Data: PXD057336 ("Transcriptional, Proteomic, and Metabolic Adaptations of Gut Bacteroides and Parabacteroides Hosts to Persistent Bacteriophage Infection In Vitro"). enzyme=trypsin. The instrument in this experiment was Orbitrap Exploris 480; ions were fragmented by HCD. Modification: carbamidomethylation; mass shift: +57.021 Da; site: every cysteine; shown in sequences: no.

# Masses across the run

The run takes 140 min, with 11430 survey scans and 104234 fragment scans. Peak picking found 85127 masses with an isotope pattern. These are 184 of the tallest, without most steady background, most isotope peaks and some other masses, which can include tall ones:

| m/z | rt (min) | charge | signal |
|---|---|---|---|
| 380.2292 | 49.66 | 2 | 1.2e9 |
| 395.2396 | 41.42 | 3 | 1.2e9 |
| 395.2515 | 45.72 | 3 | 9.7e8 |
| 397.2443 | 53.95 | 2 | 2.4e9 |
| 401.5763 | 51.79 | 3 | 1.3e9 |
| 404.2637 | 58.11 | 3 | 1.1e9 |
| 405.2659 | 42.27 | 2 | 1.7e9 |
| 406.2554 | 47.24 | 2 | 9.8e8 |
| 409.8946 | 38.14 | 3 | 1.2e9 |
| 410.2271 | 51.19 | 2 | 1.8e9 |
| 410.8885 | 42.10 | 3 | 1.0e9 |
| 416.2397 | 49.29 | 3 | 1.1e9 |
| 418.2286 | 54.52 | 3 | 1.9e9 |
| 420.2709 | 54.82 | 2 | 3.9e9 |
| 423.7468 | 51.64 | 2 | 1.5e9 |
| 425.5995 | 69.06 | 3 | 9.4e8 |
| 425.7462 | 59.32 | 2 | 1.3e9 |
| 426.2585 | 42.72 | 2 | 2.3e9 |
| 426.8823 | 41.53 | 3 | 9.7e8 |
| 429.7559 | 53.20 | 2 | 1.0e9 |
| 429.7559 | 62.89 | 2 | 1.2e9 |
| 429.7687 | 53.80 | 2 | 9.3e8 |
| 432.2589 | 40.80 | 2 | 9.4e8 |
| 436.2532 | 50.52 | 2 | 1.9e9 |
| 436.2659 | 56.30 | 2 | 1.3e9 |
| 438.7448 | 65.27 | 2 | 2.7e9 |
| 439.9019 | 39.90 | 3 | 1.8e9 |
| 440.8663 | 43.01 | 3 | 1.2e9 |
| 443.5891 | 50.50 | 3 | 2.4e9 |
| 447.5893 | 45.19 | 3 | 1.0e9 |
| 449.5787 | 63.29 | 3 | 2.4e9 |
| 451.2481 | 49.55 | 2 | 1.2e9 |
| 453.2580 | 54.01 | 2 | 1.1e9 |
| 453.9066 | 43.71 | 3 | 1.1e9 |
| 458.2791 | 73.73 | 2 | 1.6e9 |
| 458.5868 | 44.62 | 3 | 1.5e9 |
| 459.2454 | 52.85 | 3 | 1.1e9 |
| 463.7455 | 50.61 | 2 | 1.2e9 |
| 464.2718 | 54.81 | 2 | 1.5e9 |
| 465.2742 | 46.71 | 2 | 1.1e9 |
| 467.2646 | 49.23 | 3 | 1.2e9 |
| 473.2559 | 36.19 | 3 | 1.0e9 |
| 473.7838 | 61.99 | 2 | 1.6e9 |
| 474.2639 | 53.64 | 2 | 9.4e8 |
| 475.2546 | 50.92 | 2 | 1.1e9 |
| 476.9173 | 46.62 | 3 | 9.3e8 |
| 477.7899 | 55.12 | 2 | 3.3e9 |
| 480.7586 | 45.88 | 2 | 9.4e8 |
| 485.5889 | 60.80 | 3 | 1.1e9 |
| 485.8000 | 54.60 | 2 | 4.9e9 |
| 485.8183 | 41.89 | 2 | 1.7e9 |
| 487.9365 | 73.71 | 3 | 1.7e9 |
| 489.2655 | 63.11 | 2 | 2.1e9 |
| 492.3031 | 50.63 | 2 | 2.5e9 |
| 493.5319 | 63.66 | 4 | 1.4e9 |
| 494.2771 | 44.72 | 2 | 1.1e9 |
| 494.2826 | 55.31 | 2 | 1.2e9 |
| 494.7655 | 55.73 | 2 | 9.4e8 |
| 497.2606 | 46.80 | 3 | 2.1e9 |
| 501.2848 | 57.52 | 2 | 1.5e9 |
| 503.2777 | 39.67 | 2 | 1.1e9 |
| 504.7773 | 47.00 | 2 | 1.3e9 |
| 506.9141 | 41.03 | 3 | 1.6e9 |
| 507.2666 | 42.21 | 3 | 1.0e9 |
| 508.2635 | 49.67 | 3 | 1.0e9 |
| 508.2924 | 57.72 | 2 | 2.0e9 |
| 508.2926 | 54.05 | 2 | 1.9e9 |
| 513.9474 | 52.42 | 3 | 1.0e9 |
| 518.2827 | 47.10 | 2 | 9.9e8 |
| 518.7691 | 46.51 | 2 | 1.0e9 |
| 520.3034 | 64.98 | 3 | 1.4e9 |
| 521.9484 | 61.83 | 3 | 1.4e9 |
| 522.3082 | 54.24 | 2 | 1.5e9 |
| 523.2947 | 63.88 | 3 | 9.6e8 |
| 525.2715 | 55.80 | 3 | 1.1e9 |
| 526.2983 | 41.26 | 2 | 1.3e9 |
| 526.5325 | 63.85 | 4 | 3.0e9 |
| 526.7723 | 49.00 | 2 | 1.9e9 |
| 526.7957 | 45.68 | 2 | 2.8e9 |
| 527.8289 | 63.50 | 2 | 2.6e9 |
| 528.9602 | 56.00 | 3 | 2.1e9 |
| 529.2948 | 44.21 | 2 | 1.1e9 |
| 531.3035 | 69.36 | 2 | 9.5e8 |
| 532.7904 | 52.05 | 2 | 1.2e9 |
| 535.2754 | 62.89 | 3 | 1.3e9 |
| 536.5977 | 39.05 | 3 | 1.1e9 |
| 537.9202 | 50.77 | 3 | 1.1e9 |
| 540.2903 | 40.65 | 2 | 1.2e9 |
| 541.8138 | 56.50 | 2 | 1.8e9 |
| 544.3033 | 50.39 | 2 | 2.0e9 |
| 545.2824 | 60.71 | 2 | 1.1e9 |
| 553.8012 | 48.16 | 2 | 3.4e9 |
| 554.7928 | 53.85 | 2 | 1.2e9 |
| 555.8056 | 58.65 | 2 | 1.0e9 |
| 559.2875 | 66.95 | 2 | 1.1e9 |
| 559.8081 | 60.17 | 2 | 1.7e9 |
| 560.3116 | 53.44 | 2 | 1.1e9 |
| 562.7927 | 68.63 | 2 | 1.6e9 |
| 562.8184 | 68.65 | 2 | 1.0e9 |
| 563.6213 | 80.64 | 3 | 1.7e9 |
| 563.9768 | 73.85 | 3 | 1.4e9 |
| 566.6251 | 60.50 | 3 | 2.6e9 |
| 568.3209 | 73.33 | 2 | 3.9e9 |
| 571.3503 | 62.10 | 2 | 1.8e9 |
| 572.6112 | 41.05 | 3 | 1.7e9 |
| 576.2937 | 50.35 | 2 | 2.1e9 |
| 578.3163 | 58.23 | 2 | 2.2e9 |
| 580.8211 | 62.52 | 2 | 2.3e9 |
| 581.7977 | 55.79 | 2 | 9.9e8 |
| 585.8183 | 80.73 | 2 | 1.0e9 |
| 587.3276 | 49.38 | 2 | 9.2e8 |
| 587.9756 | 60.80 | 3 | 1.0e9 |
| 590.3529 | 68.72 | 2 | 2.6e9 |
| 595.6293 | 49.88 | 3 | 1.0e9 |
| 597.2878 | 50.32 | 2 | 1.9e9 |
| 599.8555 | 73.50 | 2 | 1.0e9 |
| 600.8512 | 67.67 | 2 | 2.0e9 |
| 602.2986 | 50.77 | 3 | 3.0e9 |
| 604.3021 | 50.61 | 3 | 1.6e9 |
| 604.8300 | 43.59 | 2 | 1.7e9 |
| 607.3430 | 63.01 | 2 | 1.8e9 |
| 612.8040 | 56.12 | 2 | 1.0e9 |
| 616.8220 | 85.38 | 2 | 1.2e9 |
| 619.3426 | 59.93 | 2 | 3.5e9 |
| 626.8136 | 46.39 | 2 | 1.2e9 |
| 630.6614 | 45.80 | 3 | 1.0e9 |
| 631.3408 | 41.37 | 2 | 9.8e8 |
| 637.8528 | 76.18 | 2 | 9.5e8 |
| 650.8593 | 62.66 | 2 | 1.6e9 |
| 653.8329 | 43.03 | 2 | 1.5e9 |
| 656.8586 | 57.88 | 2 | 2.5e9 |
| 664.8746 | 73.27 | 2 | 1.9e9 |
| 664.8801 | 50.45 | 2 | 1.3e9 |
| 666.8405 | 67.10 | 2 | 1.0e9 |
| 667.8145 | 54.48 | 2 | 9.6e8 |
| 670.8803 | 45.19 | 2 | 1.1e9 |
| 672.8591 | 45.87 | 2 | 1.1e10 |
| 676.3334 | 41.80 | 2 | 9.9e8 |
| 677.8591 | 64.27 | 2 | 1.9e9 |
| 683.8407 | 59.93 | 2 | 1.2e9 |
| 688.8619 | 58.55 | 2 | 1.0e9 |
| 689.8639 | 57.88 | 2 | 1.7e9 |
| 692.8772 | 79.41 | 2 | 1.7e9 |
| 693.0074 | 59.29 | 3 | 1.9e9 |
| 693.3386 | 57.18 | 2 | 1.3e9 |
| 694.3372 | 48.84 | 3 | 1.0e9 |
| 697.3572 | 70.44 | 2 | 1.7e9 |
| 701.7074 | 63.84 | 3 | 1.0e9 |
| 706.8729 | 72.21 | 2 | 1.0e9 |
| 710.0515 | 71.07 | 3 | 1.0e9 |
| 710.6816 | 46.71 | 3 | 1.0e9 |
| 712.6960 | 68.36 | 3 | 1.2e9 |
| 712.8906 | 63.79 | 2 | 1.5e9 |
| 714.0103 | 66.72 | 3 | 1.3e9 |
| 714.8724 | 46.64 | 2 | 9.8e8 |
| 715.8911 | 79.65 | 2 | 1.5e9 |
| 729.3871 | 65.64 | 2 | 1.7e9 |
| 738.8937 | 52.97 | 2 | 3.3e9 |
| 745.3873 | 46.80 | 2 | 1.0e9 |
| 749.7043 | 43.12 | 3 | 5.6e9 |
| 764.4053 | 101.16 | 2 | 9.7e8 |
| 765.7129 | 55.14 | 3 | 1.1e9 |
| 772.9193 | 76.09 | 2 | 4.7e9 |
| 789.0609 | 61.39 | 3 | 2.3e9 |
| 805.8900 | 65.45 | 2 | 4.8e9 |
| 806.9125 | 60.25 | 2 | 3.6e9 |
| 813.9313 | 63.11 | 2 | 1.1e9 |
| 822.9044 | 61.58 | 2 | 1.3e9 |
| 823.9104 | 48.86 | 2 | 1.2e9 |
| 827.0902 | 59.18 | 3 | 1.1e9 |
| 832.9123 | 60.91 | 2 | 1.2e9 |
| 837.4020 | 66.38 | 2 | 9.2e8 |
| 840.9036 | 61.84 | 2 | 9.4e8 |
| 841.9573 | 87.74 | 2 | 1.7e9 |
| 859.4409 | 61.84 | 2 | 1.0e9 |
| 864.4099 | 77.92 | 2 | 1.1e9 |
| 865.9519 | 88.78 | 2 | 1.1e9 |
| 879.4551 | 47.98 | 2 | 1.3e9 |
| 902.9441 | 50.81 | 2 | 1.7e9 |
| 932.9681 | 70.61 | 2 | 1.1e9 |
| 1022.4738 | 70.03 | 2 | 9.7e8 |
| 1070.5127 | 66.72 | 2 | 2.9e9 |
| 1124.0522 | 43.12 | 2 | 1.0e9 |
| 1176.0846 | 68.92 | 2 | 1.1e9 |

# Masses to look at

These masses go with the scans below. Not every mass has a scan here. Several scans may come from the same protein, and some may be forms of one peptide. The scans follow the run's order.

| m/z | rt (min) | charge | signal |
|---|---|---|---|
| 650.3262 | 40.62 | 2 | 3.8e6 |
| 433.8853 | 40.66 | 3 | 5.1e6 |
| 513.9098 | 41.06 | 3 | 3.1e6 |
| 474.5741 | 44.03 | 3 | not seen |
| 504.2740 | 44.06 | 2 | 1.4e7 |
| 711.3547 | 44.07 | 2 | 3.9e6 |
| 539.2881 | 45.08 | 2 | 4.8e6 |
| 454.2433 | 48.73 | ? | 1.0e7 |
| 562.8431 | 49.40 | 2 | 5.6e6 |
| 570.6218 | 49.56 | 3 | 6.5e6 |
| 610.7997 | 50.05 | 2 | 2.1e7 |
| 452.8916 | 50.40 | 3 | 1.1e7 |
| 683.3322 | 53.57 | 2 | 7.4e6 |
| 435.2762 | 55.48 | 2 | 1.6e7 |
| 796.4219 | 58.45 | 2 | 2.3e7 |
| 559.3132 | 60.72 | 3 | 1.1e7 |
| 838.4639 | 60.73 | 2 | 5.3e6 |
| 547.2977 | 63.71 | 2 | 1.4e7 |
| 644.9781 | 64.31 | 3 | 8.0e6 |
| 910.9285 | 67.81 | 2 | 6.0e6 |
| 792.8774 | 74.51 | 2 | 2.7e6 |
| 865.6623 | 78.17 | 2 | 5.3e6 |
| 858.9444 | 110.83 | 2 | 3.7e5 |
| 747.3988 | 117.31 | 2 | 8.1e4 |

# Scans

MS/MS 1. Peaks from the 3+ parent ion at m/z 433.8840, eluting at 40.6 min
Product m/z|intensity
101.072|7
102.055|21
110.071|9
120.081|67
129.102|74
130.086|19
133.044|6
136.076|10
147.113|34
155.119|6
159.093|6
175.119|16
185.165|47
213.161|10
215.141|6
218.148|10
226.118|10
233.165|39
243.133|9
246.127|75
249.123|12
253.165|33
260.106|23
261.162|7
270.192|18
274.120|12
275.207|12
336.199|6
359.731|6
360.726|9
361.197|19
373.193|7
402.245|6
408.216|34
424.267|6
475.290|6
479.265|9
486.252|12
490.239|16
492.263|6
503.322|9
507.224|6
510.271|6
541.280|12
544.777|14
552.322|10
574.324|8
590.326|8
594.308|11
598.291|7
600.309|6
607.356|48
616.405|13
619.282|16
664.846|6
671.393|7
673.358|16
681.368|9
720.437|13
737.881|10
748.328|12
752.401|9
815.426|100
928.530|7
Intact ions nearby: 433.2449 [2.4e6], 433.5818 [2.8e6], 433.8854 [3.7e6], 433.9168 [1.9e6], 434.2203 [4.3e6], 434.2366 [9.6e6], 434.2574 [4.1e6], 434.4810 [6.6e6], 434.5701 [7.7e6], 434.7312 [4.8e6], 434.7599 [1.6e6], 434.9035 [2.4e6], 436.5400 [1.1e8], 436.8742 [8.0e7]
Proposed sequence: LRPGQEEEWR (confidence 90%)
Assigned peaks: 101.072 = Imm-Q, 102.055 = Imm-E, 159.093 = Imm-W, 175.119 = y1+, 253.165 = b2-NH3+, 270.192 = b2+, 361.197 = y2+, 424.267 = b4+, 490.239 = y3+, 507.224 = y8-NH3++, 552.322 = b5+, 619.282 = y4+, 681.368 = b6+, 748.328 = y5+

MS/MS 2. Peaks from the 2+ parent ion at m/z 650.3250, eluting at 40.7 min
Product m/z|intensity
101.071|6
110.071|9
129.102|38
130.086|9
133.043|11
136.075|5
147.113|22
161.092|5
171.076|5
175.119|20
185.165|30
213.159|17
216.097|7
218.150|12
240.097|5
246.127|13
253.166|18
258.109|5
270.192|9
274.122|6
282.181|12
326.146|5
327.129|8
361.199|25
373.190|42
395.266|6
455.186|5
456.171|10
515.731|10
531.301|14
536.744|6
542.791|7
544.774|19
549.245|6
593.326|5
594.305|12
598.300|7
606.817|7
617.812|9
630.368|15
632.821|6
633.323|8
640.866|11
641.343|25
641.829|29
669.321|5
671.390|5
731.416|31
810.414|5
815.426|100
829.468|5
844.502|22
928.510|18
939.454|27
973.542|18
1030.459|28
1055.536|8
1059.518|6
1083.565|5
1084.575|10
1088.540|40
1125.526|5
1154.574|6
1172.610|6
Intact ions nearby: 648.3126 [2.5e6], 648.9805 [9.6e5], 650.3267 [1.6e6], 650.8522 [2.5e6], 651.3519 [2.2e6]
The same neutral mass as scan 1, in a different charge state and at about the same time. Recurring here: scan 1's b2+, y1+ and y2+.
Proposed sequence: LRPGQEEEWR (confidence 90%)
Assigned peaks: 101.071 = Imm-Q, 175.119 = y1+, 253.166 = b2-NH3+, 270.192 = b2+, 361.199 = y2+, 515.731 = y8++, 810.414 = b7+, 939.454 = b8+, 1030.459 = y8+, 1125.526 = b9+
Likely also present: IVCIPQDKEAK (2+), giving 147.113 = y1+, 213.159 = b2+, 218.150 = y2+, 373.190 = b3+, 815.426 = y7+, 928.510 = y8+, 1088.540 = y9+

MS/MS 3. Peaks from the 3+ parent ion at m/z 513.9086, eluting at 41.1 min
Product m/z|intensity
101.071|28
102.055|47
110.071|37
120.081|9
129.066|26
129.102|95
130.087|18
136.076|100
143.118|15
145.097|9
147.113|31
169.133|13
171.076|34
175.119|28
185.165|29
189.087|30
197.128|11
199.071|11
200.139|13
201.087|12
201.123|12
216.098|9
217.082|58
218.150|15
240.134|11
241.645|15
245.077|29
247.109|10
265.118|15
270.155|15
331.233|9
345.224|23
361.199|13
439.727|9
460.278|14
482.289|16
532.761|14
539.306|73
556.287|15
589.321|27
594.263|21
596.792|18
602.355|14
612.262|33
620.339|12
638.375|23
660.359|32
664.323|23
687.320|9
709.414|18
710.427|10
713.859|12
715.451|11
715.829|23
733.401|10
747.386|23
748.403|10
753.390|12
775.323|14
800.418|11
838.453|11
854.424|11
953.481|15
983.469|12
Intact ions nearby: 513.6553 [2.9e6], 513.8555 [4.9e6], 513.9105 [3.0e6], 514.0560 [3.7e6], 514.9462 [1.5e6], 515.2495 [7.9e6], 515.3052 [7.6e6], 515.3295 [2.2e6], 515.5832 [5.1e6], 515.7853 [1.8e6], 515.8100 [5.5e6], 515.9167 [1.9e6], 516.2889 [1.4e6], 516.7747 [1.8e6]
Proposed sequence: EGAEKDYSAEELAK (confidence 99%)
Assigned peaks: 102.055 = a1+, 129.102 = y1-H2O+, 130.087 = y1-NH3+, 136.076 = Imm-Y, 147.113 = y1+, 200.139 = y2-H2O+, 201.123 = y2-NH3+, 218.150 = y2+, 331.233 = y3+, 460.278 = y4+, 589.321 = y5+, 612.262 = b6-H2O+, 660.359 = y6+, 747.386 = y7+, 775.323 = b7-H2O+
Likely also present: TDEYSQAHKPVVQQDEAVGHAVR (5+), giving 175.119 = y1+, 217.082 = b2+, 345.224 = y3+, 539.306 = y5+, 638.375 = y6+, 709.414 = y7+, 838.453 = y8+, 953.481 = y9+

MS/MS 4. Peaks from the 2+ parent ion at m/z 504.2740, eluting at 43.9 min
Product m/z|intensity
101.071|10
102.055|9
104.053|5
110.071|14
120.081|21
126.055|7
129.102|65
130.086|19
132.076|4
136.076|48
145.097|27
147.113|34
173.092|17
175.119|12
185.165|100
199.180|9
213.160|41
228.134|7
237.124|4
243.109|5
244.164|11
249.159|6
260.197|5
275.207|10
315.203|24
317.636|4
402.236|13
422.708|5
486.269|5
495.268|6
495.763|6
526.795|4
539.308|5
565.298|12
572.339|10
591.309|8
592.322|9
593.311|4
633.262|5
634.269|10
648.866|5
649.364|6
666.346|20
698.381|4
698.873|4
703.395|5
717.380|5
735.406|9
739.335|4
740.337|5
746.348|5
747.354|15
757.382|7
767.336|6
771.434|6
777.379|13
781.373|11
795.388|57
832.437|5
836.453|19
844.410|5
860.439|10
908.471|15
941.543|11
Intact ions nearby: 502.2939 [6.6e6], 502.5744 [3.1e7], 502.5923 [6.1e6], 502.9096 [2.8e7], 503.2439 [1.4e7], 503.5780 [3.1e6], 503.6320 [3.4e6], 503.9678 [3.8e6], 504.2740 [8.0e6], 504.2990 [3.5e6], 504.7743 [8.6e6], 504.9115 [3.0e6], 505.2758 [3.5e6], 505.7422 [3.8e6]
Proposed sequence: VLETYSPAK (confidence 99%)
Assigned peaks: 102.055 = Imm-E, 129.102 = y1-H2O+, 130.086 = y1-NH3+, 136.076 = Imm-Y, 147.113 = y1+, 185.165 = a2+, 213.160 = b2+, 315.203 = y3+, 402.236 = y4+, 495.268 = prec-H2O++, 495.763 = prec-NH3++, 565.298 = y5+, 666.346 = y6+, 777.379 = y7-H2O+, 795.388 = y7+, 908.471 = y8+

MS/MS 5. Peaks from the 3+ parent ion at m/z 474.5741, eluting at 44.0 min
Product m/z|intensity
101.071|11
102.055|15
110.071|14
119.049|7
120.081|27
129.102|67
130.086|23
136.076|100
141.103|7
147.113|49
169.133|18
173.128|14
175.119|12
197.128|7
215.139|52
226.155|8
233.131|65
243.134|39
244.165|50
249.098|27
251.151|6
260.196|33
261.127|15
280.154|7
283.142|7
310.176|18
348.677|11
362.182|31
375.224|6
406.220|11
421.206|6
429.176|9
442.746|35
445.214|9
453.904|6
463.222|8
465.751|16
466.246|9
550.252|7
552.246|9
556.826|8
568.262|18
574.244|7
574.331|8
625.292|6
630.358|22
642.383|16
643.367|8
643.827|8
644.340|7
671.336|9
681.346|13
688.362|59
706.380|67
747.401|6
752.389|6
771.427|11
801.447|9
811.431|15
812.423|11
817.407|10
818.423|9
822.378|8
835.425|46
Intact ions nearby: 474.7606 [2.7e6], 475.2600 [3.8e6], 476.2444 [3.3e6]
Proposed sequence: YLHQQALEEYK (confidence 99%)
Assigned peaks: 101.071 = Imm-Q, 102.055 = Imm-E, 110.071 = Imm-H, 129.102 = y1-H2O+, 130.086 = y1-NH3+, 136.076 = Imm-Y, 147.113 = y1+, 310.176 = y2+, 362.182 = b6-H2O++, 421.206 = y3-H2O+, 550.252 = y4-H2O+, 568.262 = y4+, 681.346 = y5+, 752.389 = y6+

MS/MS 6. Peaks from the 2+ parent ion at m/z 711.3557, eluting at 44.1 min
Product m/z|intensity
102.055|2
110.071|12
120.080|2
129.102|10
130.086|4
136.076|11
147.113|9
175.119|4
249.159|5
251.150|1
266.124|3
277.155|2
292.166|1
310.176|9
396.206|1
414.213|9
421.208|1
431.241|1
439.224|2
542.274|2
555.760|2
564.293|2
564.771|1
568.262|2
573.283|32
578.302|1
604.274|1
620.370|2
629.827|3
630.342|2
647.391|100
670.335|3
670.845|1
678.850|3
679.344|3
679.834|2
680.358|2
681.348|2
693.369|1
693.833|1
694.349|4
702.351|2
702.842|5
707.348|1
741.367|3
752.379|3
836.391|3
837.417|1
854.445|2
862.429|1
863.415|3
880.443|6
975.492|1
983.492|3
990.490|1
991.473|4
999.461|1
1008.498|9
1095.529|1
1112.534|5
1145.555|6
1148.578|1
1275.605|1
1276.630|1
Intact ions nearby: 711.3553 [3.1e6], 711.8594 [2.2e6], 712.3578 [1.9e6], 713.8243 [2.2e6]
Same neutral mass as scan 5, at another charge and at about the same time. The peaks in common include that scan's y1+, y2+, y4+, y5+ and y6+.
Proposed sequence: YLHQQALEEYK (confidence 99%)
Assigned peaks: 102.055 = Imm-E, 110.071 = Imm-H, 129.102 = y1-H2O+, 130.086 = y1-NH3+, 136.076 = Imm-Y, 147.113 = y1+, 249.159 = a2+, 251.150 = int(LH), 266.124 = int(HQ), 277.155 = b2+, 292.166 = y2-H2O+, 310.176 = y2+, 396.206 = b3-H2O+, 414.213 = b3+, 421.208 = y3-H2O+, 439.224 = y3+, 542.274 = b4+, 564.771 = y9-NH3++, 568.262 = y4+, 573.283 = y9++, 629.827 = y10++, 670.335 = b5+, 681.348 = y5+, 702.351 = prec-H2O++, 702.842 = prec-NH3++, 741.367 = b6+, 752.379 = y6+, 837.417 = b7-NH3+, 854.445 = b7+, 862.429 = y7-H2O+, 863.415 = y7-NH3+, 880.443 = y7+, 983.492 = b8+, 990.490 = y8-H2O+, 991.473 = y8-NH3+, 1008.498 = y8+, 1095.529 = b9-NH3+, 1112.534 = b9+, 1145.555 = y9+, 1275.605 = b10+

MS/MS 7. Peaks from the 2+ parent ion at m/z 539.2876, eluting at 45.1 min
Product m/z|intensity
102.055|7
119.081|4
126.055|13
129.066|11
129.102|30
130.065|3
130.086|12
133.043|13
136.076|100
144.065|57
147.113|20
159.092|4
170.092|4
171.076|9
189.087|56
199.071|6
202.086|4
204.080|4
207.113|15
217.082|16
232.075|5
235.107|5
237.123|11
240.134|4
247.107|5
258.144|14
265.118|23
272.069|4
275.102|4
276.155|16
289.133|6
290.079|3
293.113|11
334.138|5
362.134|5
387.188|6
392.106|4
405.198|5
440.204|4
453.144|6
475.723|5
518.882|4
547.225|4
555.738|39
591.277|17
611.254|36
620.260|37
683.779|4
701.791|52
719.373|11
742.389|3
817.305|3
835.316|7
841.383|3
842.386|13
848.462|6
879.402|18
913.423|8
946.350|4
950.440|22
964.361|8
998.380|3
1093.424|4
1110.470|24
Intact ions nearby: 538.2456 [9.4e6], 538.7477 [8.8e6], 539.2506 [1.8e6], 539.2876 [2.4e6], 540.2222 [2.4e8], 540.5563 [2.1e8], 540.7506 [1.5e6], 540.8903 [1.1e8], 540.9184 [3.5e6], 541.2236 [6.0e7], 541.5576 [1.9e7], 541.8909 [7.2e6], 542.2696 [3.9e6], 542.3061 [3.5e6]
Proposed sequence: TQGFVNGNIK (confidence 60%); AYNEILPEK isolated at M+1 (confidence 5%)
Assigned peaks (first sequence): 129.102 = y1-H2O+, 130.086 = y1-NH3+, 147.113 = y1+, 848.462 = y8+
Likely also present: DTYECACKWEEK (3+), giving 217.082 = b2+, 276.155 = y2+, 405.198 = y3+, 591.277 = y4+, 719.373 = y5+, 879.402 = y6+, 950.440 = y7+, 1110.470 = y8+

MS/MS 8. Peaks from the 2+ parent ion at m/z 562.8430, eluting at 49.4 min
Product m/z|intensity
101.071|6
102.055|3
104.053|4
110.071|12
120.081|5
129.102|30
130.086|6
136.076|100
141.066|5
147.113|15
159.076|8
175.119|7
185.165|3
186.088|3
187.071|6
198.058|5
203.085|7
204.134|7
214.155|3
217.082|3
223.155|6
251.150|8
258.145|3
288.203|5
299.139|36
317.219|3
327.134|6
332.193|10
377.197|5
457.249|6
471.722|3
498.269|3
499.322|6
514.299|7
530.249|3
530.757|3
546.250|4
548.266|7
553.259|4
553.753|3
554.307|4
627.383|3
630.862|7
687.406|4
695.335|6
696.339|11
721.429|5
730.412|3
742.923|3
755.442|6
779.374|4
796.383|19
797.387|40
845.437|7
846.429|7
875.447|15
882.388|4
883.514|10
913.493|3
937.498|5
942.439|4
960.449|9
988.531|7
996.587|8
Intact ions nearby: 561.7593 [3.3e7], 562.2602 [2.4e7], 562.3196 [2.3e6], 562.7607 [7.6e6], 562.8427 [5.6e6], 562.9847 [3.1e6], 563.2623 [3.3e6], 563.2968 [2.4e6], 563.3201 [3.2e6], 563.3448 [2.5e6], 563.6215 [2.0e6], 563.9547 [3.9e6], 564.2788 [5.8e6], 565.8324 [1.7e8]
Proposed sequence: KLQQLPELR (confidence 90%)
Assigned peaks: 101.071 = Imm-Q, 102.055 = Imm-E, 175.119 = y1+, 288.203 = y2+, 514.299 = y4+, 627.383 = y5+, 755.442 = y6+, 996.587 = y8+
Likely also present: YYTFTDGQK (2+), giving 147.113 = y1+, 327.134 = b2+, 332.193 = y3+, 548.266 = y5+, 695.335 = y6+, 796.383 = y7+

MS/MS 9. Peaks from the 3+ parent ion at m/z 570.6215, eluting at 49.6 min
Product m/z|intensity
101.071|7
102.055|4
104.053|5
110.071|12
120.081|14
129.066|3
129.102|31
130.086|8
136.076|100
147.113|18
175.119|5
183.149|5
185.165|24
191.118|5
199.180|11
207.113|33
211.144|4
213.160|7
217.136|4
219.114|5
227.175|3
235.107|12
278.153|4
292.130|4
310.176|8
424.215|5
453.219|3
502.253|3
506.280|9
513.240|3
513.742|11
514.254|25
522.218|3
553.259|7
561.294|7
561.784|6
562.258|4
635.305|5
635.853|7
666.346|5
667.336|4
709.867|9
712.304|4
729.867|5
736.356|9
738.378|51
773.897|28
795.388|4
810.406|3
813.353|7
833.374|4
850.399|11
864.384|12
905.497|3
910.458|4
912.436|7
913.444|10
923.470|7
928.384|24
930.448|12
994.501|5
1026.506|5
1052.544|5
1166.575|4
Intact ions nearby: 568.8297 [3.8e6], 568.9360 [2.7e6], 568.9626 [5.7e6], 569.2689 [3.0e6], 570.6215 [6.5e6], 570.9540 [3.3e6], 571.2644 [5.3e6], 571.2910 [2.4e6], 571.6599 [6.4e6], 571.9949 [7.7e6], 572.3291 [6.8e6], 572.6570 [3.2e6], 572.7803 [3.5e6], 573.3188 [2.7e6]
Proposed sequence: YAGPEREQLIENYK (confidence 99%)
Assigned peaks: 101.071 = Imm-Q, 102.055 = Imm-E, 129.066 = int(AG), 129.102 = y1-H2O+, 130.086 = y1-NH3+, 136.076 = Imm-Y, 147.113 = y1+, 199.180 = int(LI-CO), 207.113 = a2+, 227.175 = int(LI), 235.107 = b2+, 292.130 = b3+, 310.176 = y2+, 424.215 = y3+, 553.259 = y4+, 635.305 = b11-NH3++, 666.346 = y5+, 709.867 = y11++, 729.867 = y12-NH3++, 738.378 = y12++, 773.897 = y13++, 1026.506 = b9-H2O+

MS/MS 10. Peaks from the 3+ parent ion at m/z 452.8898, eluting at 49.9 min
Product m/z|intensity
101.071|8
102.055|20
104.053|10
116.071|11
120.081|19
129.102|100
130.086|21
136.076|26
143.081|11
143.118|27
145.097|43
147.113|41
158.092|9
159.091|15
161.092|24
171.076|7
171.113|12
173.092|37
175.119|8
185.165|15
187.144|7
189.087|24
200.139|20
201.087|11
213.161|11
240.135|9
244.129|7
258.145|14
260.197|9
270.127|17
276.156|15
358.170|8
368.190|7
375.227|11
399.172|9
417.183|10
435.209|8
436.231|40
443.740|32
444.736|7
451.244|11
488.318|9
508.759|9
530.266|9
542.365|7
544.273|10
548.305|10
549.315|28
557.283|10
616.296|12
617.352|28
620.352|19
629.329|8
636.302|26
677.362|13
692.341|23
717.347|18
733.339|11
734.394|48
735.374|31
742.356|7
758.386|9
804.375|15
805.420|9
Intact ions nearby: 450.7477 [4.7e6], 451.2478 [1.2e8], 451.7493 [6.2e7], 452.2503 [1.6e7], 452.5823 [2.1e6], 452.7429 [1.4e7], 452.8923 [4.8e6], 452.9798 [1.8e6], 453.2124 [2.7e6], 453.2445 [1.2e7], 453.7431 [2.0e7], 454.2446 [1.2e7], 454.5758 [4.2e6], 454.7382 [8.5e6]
Proposed sequence: unassigned

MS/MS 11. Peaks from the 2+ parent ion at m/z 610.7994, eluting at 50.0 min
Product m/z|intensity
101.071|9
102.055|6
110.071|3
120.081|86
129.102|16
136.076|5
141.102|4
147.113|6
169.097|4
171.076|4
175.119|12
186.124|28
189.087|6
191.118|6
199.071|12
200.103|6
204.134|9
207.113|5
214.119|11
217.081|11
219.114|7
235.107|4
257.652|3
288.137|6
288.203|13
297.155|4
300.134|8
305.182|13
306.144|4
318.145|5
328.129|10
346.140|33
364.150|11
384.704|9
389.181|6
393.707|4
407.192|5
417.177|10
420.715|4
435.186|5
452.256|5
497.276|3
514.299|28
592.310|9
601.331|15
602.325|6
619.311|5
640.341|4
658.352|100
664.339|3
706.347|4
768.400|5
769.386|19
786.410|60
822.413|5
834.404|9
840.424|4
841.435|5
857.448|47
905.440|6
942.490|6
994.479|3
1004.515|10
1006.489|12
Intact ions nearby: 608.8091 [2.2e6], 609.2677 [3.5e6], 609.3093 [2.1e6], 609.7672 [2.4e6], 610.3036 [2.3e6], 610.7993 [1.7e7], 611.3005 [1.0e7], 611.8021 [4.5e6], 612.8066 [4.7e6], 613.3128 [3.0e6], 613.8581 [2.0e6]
Proposed sequence: ESFAQGSPELR (confidence 99%)
Assigned peaks: 101.071 = Imm-Q, 102.055 = a1+, 120.081 = Imm-F, 175.119 = y1+, 189.087 = a2+, 191.118 = int(FA-CO), 199.071 = b2-H2O+, 200.103 = int(AQ), 207.113 = int(SF-CO), 217.081 = b2+, 219.114 = int(FA), 235.107 = int(SF), 288.137 = int(SFA-H2O), 288.203 = y2+, 306.144 = int(SFA), 346.140 = b3-H2O+, 364.150 = b3+, 384.704 = y7-H2O++, 393.707 = y7++, 407.192 = a4+, 417.177 = b4-H2O+, 420.715 = y8-NH3++, 435.186 = b4+, 497.276 = y4-NH3+, 514.299 = y4+, 601.331 = y5+, 640.341 = y6-H2O+, 658.352 = y6+, 768.400 = y7-H2O+, 769.386 = y7-NH3+, 786.410 = y7+, 840.424 = y8-NH3+, 841.435 = y8-NH3+ M+1, 857.448 = y8+, 1004.515 = y9+
Likely also present: NVTAGASPM(+15.99)DIK (2+), giving 147.113 = y1+, 214.119 = b2+, 619.311 = y5+, 706.347 = y6+, 834.404 = y8+, 905.440 = y9+, 1006.489 = y10+

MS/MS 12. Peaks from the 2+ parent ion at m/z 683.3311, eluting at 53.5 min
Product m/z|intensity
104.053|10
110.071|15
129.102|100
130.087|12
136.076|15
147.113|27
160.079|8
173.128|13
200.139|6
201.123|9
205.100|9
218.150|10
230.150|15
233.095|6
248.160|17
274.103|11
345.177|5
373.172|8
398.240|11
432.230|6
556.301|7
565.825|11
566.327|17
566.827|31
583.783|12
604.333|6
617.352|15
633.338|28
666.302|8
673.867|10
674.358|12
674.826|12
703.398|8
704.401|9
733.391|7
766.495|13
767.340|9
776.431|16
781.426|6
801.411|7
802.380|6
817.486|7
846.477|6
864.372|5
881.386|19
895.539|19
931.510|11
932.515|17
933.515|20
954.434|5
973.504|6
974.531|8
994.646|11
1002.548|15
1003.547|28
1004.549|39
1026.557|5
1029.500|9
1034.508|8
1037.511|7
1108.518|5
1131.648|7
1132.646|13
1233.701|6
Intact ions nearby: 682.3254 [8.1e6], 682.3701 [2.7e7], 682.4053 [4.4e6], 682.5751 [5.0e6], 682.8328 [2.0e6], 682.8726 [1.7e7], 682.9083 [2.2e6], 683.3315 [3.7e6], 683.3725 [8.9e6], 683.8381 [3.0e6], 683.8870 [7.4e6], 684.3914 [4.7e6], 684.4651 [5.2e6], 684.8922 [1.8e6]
Proposed sequence: VGTNLNTAEMGMK (confidence 90%)
Assigned peaks: 104.053 = Imm-M, 129.102 = a2+, 130.087 = y1-NH3+, 147.113 = y1+, 230.150 = a3+, 666.302 = y6+, 674.826 = prec-NH3++, 767.340 = y7+, 864.372 = y8-NH3+, 881.386 = y8+, 1108.518 = y10+
Likely also present: MTKADIVNEITK (2+), giving 233.095 = b2+, 248.160 = y2+, 432.230 = b4+, 604.333 = y5+, 703.398 = y6+, 931.510 = y8+, 1002.548 = y9+

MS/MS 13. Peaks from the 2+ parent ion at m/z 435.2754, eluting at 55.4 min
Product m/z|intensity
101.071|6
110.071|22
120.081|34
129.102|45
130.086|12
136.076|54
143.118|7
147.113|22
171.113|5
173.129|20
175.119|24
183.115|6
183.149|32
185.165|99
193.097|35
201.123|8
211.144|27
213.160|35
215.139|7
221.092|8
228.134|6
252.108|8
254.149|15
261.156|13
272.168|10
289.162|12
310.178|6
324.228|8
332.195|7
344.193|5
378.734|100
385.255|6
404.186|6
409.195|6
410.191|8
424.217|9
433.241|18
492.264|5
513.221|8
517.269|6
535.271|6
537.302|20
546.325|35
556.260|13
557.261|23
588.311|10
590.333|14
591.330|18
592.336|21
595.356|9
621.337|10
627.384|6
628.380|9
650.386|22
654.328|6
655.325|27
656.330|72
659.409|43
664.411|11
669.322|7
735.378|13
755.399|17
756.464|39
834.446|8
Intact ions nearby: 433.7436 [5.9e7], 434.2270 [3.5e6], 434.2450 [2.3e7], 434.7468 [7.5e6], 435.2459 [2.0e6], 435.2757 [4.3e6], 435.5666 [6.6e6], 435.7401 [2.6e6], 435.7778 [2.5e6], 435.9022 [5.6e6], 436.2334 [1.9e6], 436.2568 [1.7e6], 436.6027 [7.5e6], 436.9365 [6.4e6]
Proposed sequence: LPLLTGQK (confidence 99%)
Assigned peaks: 101.071 = Imm-Q, 129.102 = y1-H2O+, 130.086 = y1-NH3+, 147.113 = y1+, 183.149 = a2+, 211.144 = b2+, 324.228 = b3+, 332.195 = y3+, 378.734 = y7++, 433.241 = y4+, 546.325 = y5+, 659.409 = y6+, 756.464 = y7+
Likely also present: LNDKVFALDNR (3+), giving 175.119 = y1+, 228.134 = b2+, 289.162 = y2+, 404.186 = y3+, 517.269 = y4+, 588.311 = y5+, 735.378 = y6+, 834.446 = y7+

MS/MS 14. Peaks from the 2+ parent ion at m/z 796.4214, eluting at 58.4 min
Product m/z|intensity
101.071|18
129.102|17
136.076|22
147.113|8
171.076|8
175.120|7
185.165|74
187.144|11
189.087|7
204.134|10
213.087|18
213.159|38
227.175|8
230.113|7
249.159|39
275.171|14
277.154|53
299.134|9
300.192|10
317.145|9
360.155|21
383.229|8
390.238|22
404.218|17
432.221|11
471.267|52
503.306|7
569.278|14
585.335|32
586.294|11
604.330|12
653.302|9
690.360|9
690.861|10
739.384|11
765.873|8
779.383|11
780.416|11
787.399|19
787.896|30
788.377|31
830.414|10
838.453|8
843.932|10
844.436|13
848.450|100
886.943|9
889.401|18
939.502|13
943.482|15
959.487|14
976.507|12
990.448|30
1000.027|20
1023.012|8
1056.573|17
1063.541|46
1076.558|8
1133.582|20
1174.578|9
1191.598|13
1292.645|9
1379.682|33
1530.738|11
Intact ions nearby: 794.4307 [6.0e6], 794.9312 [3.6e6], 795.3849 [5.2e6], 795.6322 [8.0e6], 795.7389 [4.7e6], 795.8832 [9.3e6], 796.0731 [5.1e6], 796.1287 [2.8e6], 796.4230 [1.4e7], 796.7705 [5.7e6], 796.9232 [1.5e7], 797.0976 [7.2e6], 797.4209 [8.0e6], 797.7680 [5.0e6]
Proposed sequence: VISTQSQPFTVEAGK (confidence 99%)
Assigned peaks: 101.071 = Imm-Q, 129.102 = y1-H2O+, 147.113 = y1+, 185.165 = a2+, 204.134 = y2+, 213.159 = b2+, 275.171 = y3+, 299.134 = int(STQ-H2O), 300.192 = b3+, 317.145 = int(STQ), 383.229 = b4-H2O+, 404.218 = y4+, 604.330 = y6+, 848.450 = y8+, 959.487 = y9-NH3+, 976.507 = y9+, 1063.541 = y10+, 1174.578 = y11-NH3+, 1191.598 = y11+, 1292.645 = y12+, 1379.682 = y13+

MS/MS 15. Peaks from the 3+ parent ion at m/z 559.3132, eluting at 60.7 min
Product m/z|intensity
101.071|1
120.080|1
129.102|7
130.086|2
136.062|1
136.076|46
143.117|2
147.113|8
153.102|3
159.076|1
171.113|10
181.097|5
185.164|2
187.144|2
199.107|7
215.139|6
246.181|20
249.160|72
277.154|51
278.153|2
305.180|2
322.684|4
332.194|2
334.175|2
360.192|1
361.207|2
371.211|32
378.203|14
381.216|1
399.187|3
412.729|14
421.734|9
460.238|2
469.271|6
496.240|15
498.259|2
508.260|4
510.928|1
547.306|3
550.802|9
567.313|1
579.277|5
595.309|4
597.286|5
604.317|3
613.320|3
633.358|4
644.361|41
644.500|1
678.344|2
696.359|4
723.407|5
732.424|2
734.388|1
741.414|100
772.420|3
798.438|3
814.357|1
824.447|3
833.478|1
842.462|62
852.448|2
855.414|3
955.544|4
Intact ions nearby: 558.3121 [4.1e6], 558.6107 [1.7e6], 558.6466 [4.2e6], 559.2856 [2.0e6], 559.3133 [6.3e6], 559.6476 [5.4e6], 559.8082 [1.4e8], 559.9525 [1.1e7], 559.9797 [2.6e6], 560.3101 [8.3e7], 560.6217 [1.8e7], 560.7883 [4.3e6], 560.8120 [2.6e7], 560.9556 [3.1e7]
Proposed sequence: VGDKTSIAATVTNLTGK (confidence 90%)
Assigned peaks: 129.102 = a2+, 130.086 = y1-NH3+, 147.113 = y1+, 305.180 = y3+, 378.203 = b8-NH3++, 633.358 = y6+, 732.424 = y7+, 772.420 = b8+, 833.478 = y8+
Likely also present: YLTPPSVDVK (2+), giving 246.181 = y2+, 277.154 = b2+, 361.207 = y3+, 547.306 = y5+, 644.361 = y6+, 741.414 = y7+, 842.462 = y8+, 955.544 = y9+

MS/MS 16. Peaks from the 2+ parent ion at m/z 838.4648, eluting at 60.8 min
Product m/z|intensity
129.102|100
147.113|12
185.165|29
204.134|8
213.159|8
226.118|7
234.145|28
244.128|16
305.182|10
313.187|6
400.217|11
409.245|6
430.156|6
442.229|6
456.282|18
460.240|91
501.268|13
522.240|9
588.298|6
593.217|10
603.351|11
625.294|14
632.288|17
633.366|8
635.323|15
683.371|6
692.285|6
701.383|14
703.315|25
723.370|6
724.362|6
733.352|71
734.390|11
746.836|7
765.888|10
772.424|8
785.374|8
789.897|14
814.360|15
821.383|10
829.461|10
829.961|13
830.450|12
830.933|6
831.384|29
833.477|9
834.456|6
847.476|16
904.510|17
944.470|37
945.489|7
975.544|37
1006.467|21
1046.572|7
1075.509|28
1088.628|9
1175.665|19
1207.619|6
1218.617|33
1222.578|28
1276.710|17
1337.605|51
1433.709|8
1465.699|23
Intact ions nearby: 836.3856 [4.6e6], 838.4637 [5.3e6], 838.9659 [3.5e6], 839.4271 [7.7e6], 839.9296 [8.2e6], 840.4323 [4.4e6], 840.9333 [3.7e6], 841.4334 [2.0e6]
The same neutral mass as scan 15, in a different charge state and at about the same time. Shared peaks include that scan's b8+, y1+, y3+, y6+ and y8+.
Proposed sequence: VGDKTSIAATVTNLTGK (confidence 99%)
Assigned peaks: 129.102 = a2+, 147.113 = y1+, 204.134 = y2+, 244.128 = a3+, 305.182 = y3+, 400.217 = b4+, 501.268 = b5+, 588.298 = b6+, 633.366 = y6+, 683.371 = b7-H2O+, 701.383 = b7+, 772.424 = b8+, 829.461 = prec-H2O++, 829.961 = prec-NH3++, 833.477 = y8+, 904.510 = y9+, 975.544 = y10+, 1088.628 = y11+, 1175.665 = y12+, 1276.710 = y13+
Likely also present: VIKDFMIQAGDPESK (2+), giving 213.159 = b2+, 234.145 = y2+, 456.282 = b4+, 460.240 = y4+, 603.351 = b5+, 632.288 = y6+, 734.390 = b6+, 831.384 = y8+, 847.476 = b7+, 944.470 = y9+, 1046.572 = b9+, 1075.509 = y10+, 1218.617 = b11+, 1222.578 = y11+, 1337.605 = y12+, 1465.699 = y13+

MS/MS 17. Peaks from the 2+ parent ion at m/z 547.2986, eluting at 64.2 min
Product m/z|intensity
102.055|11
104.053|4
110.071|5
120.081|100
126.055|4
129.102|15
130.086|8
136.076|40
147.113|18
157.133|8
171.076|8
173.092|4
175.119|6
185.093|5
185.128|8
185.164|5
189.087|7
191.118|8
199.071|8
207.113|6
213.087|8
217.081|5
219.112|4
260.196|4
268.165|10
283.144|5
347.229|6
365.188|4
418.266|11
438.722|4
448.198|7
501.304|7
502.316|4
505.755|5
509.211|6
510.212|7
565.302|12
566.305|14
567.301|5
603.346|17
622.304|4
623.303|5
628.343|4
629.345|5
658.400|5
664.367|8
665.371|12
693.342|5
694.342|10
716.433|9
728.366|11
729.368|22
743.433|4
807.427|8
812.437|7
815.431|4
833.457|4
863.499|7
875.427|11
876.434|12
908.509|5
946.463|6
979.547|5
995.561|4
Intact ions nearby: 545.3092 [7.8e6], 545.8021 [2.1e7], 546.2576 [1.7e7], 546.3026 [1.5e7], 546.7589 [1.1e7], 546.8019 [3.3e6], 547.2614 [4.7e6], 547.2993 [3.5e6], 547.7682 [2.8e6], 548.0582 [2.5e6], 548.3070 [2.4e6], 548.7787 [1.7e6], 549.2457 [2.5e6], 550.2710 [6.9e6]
Proposed sequence: ETFLSQLQK (confidence 95%)
Assigned peaks: 102.055 = a1+, 120.081 = Imm-F, 129.102 = y1-H2O+, 130.086 = y1-NH3+, 147.113 = y1+, 213.087 = b2-H2O+, 603.346 = y5+, 716.433 = y6+, 863.499 = y7+
Likely also present: ESFYM(+15.99)ASLK (2+), giving 217.081 = b2+, 260.196 = y2+, 347.229 = y3+, 418.266 = y4+, 565.302 = y5+, 728.366 = y6+, 875.427 = y7+

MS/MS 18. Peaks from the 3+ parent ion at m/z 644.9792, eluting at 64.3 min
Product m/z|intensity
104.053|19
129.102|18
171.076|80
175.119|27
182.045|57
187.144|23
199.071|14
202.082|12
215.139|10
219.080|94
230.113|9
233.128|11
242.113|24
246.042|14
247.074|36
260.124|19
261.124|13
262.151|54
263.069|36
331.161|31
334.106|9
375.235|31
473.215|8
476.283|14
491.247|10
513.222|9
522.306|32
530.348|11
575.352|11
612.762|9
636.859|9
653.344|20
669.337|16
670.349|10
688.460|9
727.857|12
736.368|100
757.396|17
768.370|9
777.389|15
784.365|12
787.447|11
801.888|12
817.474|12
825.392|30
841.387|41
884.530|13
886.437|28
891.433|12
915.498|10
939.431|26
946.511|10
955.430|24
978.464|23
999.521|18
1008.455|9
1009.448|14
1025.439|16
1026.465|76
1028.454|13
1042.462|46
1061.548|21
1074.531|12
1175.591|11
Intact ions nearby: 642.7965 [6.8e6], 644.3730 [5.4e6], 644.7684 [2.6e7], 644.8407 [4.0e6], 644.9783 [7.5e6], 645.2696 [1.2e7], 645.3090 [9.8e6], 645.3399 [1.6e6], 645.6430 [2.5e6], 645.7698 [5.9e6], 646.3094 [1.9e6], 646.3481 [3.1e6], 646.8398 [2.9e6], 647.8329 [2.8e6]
Proposed sequence: STAAMPGGNFIESSHLTGR (confidence 90%)
Assigned peaks: 104.053 = Imm-M, 171.076 = b2-H2O+, 175.119 = y1+, 242.113 = b3-H2O+, 260.124 = b3+, 331.161 = b4+, 473.215 = int(PGGNF), 727.857 = y14-NH3++, 736.368 = y14++, 757.396 = y7+, 801.888 = y15++, 886.437 = y8+, 999.521 = y9+
Likely also present: DMSNGDM(+15.99)FLSR (2+), giving 247.074 = b2+, 262.151 = y2+, 334.106 = b3+, 375.235 = y3+, 522.306 = y4+, 669.337 = y5+, 784.365 = y6+, 841.387 = y7+, 955.430 = y8+, 1042.462 = y9+

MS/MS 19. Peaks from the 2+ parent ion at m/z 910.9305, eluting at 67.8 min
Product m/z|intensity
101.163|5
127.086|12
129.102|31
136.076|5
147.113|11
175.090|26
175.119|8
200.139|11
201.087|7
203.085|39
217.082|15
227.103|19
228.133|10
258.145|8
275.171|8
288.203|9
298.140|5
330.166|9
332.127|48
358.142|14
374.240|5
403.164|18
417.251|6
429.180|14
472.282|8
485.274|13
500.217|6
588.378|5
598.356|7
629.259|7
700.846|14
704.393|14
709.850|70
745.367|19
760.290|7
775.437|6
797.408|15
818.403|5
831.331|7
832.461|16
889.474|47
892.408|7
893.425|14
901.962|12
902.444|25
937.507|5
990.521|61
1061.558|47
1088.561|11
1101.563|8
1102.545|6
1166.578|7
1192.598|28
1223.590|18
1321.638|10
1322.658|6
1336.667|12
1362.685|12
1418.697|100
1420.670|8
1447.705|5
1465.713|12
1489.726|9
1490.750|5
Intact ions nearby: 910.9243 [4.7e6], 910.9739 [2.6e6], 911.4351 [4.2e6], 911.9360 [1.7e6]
Proposed sequence: AMEAPEMATGGASTVELR (confidence 99%)
Assigned peaks: 175.090 = a2+, 175.119 = y1+, 201.087 = int(EA), 203.085 = b2+, 227.103 = int(PE), 288.203 = y2+, 298.140 = int(EAP), 330.166 = int(TVE), 332.127 = b3+, 358.142 = int(PEM), 403.164 = b4+, 429.180 = int(MEAP), 500.217 = b5+, 629.259 = b6+, 700.846 = y14-H2O++, 704.393 = y6+, 709.850 = y14++, 745.367 = y15++, 775.437 = y7+, 831.331 = b8+, 889.474 = y9+, 990.521 = y10+, 1061.558 = y11+, 1192.598 = y12+, 1321.638 = y13+, 1418.697 = y14+, 1489.726 = y15+

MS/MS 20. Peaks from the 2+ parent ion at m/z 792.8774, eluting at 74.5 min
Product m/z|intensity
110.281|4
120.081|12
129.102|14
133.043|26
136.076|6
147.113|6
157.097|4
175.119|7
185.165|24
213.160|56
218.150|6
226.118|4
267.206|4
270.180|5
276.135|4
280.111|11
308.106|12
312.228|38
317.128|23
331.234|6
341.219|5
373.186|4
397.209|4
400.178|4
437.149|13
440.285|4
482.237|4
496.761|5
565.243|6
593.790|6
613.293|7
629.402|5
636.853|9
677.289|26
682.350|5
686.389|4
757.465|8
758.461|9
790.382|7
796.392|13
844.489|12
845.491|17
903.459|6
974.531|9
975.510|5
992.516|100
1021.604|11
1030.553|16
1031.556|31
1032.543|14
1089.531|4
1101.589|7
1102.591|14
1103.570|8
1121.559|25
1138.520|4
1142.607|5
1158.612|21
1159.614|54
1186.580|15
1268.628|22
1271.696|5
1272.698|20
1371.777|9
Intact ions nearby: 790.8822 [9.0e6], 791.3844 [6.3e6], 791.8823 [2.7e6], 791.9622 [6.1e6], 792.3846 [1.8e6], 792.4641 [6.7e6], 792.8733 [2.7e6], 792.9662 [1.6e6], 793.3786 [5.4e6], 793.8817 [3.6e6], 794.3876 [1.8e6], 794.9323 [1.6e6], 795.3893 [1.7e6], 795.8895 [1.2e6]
Proposed sequence: GVCFEPVNSLSGYR (confidence 99%)
Assigned peaks: 120.081 = Imm-F, 129.102 = a2+, 133.043 = Imm-C(cam), 136.076 = Imm-Y, 157.097 = b2+, 175.119 = y1+, 317.128 = b3+, 437.149 = int(CFE), 482.237 = y4+, 496.761 = y9++, 682.350 = y6+, 796.392 = y7+, 992.516 = y9+, 1121.559 = y10+, 1268.628 = y11+
Likely also present: IVVLGAGESGAGAAVLAK (2+), giving 147.113 = y1+, 213.160 = b2+, 218.150 = y2+, 312.228 = b3+, 331.234 = y3+, 629.402 = y7+, 844.489 = y10+, 1030.553 = y12+, 1101.589 = y13+, 1158.612 = y14+, 1271.696 = y15+

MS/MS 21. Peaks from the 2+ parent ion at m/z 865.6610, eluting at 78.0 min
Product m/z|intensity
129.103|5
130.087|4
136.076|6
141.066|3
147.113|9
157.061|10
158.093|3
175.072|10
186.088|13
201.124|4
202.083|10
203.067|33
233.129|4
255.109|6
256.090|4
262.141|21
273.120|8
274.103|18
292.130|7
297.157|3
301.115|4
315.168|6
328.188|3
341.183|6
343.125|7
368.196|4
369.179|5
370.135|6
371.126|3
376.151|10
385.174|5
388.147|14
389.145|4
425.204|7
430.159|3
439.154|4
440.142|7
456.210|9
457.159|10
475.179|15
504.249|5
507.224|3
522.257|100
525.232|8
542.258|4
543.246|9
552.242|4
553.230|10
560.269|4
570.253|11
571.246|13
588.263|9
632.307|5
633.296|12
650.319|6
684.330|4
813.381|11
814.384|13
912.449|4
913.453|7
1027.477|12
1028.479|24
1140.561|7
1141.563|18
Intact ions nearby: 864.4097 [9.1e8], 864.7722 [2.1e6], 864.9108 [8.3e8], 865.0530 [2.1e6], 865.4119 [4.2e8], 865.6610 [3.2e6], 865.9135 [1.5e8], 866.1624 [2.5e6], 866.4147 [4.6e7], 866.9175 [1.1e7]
Proposed sequence: no confident match
A peptide near this m/z would explain some peaks: SDANSLIDVYQPYDK (2+), giving 147.113 = y1+, 203.067 = b2+, 262.141 = y2+, 274.103 = b3+, 388.147 = b4+, 425.204 = y3+, 475.179 = b5+, 522.257 = y4+, 588.263 = b6+, 650.319 = y5+, 813.381 = y6+, 912.449 = y7+, 1027.477 = y8+, 1140.561 = y9+

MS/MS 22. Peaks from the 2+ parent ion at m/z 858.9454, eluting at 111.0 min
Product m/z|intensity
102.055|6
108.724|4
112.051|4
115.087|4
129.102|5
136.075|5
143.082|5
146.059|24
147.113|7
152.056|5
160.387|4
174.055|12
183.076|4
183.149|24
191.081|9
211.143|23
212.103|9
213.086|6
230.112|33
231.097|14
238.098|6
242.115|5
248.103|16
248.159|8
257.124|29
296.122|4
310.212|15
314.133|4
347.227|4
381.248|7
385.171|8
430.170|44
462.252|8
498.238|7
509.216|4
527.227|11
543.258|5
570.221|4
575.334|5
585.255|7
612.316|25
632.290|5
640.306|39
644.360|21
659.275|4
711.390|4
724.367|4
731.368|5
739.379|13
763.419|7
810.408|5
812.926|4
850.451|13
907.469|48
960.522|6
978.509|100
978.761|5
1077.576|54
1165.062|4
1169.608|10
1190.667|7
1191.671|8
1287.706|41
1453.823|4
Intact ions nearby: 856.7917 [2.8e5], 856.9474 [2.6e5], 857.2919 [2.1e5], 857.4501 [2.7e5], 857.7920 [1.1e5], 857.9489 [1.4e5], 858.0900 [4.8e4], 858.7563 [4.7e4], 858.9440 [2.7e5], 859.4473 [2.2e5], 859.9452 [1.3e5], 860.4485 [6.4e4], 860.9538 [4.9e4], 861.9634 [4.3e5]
Proposed sequence: unidentified

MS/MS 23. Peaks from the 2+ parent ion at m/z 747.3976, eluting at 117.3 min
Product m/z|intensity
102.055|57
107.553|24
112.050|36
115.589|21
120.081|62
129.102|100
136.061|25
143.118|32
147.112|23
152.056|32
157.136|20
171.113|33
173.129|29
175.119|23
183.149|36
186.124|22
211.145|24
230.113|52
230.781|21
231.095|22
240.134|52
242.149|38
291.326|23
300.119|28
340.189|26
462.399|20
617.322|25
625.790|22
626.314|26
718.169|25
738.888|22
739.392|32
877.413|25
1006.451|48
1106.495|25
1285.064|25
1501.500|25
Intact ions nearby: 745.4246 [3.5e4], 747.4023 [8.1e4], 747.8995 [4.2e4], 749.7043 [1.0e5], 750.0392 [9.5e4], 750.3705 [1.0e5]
Proposed sequence: no reliable match

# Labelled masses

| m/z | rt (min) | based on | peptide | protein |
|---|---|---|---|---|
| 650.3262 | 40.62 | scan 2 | LRPGQEEEWR | Alpha-2-macroglobulin (A0AAQ0LQL7) |
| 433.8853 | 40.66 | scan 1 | LRPGQEEEWR | Alpha-2-macroglobulin (A0AAQ0LQL7) |
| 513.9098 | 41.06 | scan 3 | EGAEKDYSAEELAK | uxuA |
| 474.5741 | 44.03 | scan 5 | YLHQQALEEYK | Alpha-2-macroglobulin (A0AAQ0LQL7) |
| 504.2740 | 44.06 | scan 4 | VLETYSPAK | Alpha-2-macroglobulin (A0AAQ0LQL7) |
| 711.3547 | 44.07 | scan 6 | YLHQQALEEYK | Alpha-2-macroglobulin (A0AAQ0LQL7) |
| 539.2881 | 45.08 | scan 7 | TQGFVNGNIK (uncertain) | uxuA, if the peptide is right |
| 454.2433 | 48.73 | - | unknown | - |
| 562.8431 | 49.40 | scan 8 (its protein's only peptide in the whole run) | KLQQLPELR | Nucleotidyl transferase AbiEii/AbiGii toxin family protein (A0A415N7A2) (rests on one peptide) |
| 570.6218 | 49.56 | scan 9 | YAGPEREQLIENYK | uxuA |
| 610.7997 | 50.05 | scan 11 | ESFAQGSPELR | Alpha-2-macroglobulin (A0AAQ0LQL7) |
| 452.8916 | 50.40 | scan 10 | unknown | - |
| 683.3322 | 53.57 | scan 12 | VGTNLNTAEMGMK | Alpha-2-macroglobulin (A0AAQ0LQL7) |
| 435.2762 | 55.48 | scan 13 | LPLLTGQK | Alpha-2-macroglobulin (A0AAQ0LQL7) |
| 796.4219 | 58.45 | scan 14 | VISTQSQPFTVEAGK | Alpha-2-macroglobulin (A0AAQ0LQL7) |
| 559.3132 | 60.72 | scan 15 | VGDKTSIAATVTNLTGK | Alpha-2-macroglobulin (A0AAQ0LQL7) |
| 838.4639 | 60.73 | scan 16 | VGDKTSIAATVTNLTGK | Alpha-2-macroglobulin (A0AAQ0LQL7) |
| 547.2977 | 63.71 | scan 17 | ETFLSQLQK | Alpha-2-macroglobulin (A0AAQ0LQL7) |
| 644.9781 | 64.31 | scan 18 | STAAMPGGNFIESSHLTGR | uxuA |
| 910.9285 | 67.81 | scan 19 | AMEAPEMATGGASTVELR | Alpha-2-macroglobulin (A0AAQ0LQL7) |
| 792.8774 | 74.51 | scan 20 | GVCFEPVNSLSGYR | Alpha-2-macroglobulin (A0AAQ0LQL7) |
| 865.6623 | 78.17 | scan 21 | unknown | - |
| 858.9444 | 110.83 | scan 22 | unknown | - |
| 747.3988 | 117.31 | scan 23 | unknown | - |

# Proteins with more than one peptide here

- Scans 1, 2, 4, 5, 6, 11, 12, 13, 14, 15, 16, 17, 19 and 20: 11 peptides of Alpha-2-macroglobulin (DWX27_08205, A0AAQ0LQL7, Bacteroides intestinalis). These scans cover residues 992-1001, 1139-1156, 1228-1244, 1262-1276, 1420-1428, 1509-1516, 1531-1541, 1589-1601, 1723-1731, 1742-1752 and 1844-1857 of its 1926 residues.
- Scans 3, 9 and 18: 3 peptides of Mannonate dehydratase (uxuA, A0A3E4IM21, Bacteroides intestinalis). These scans cover residues 73-86, 144-157 and 308-326 of its 390 residues. Scan 7 may belong here too.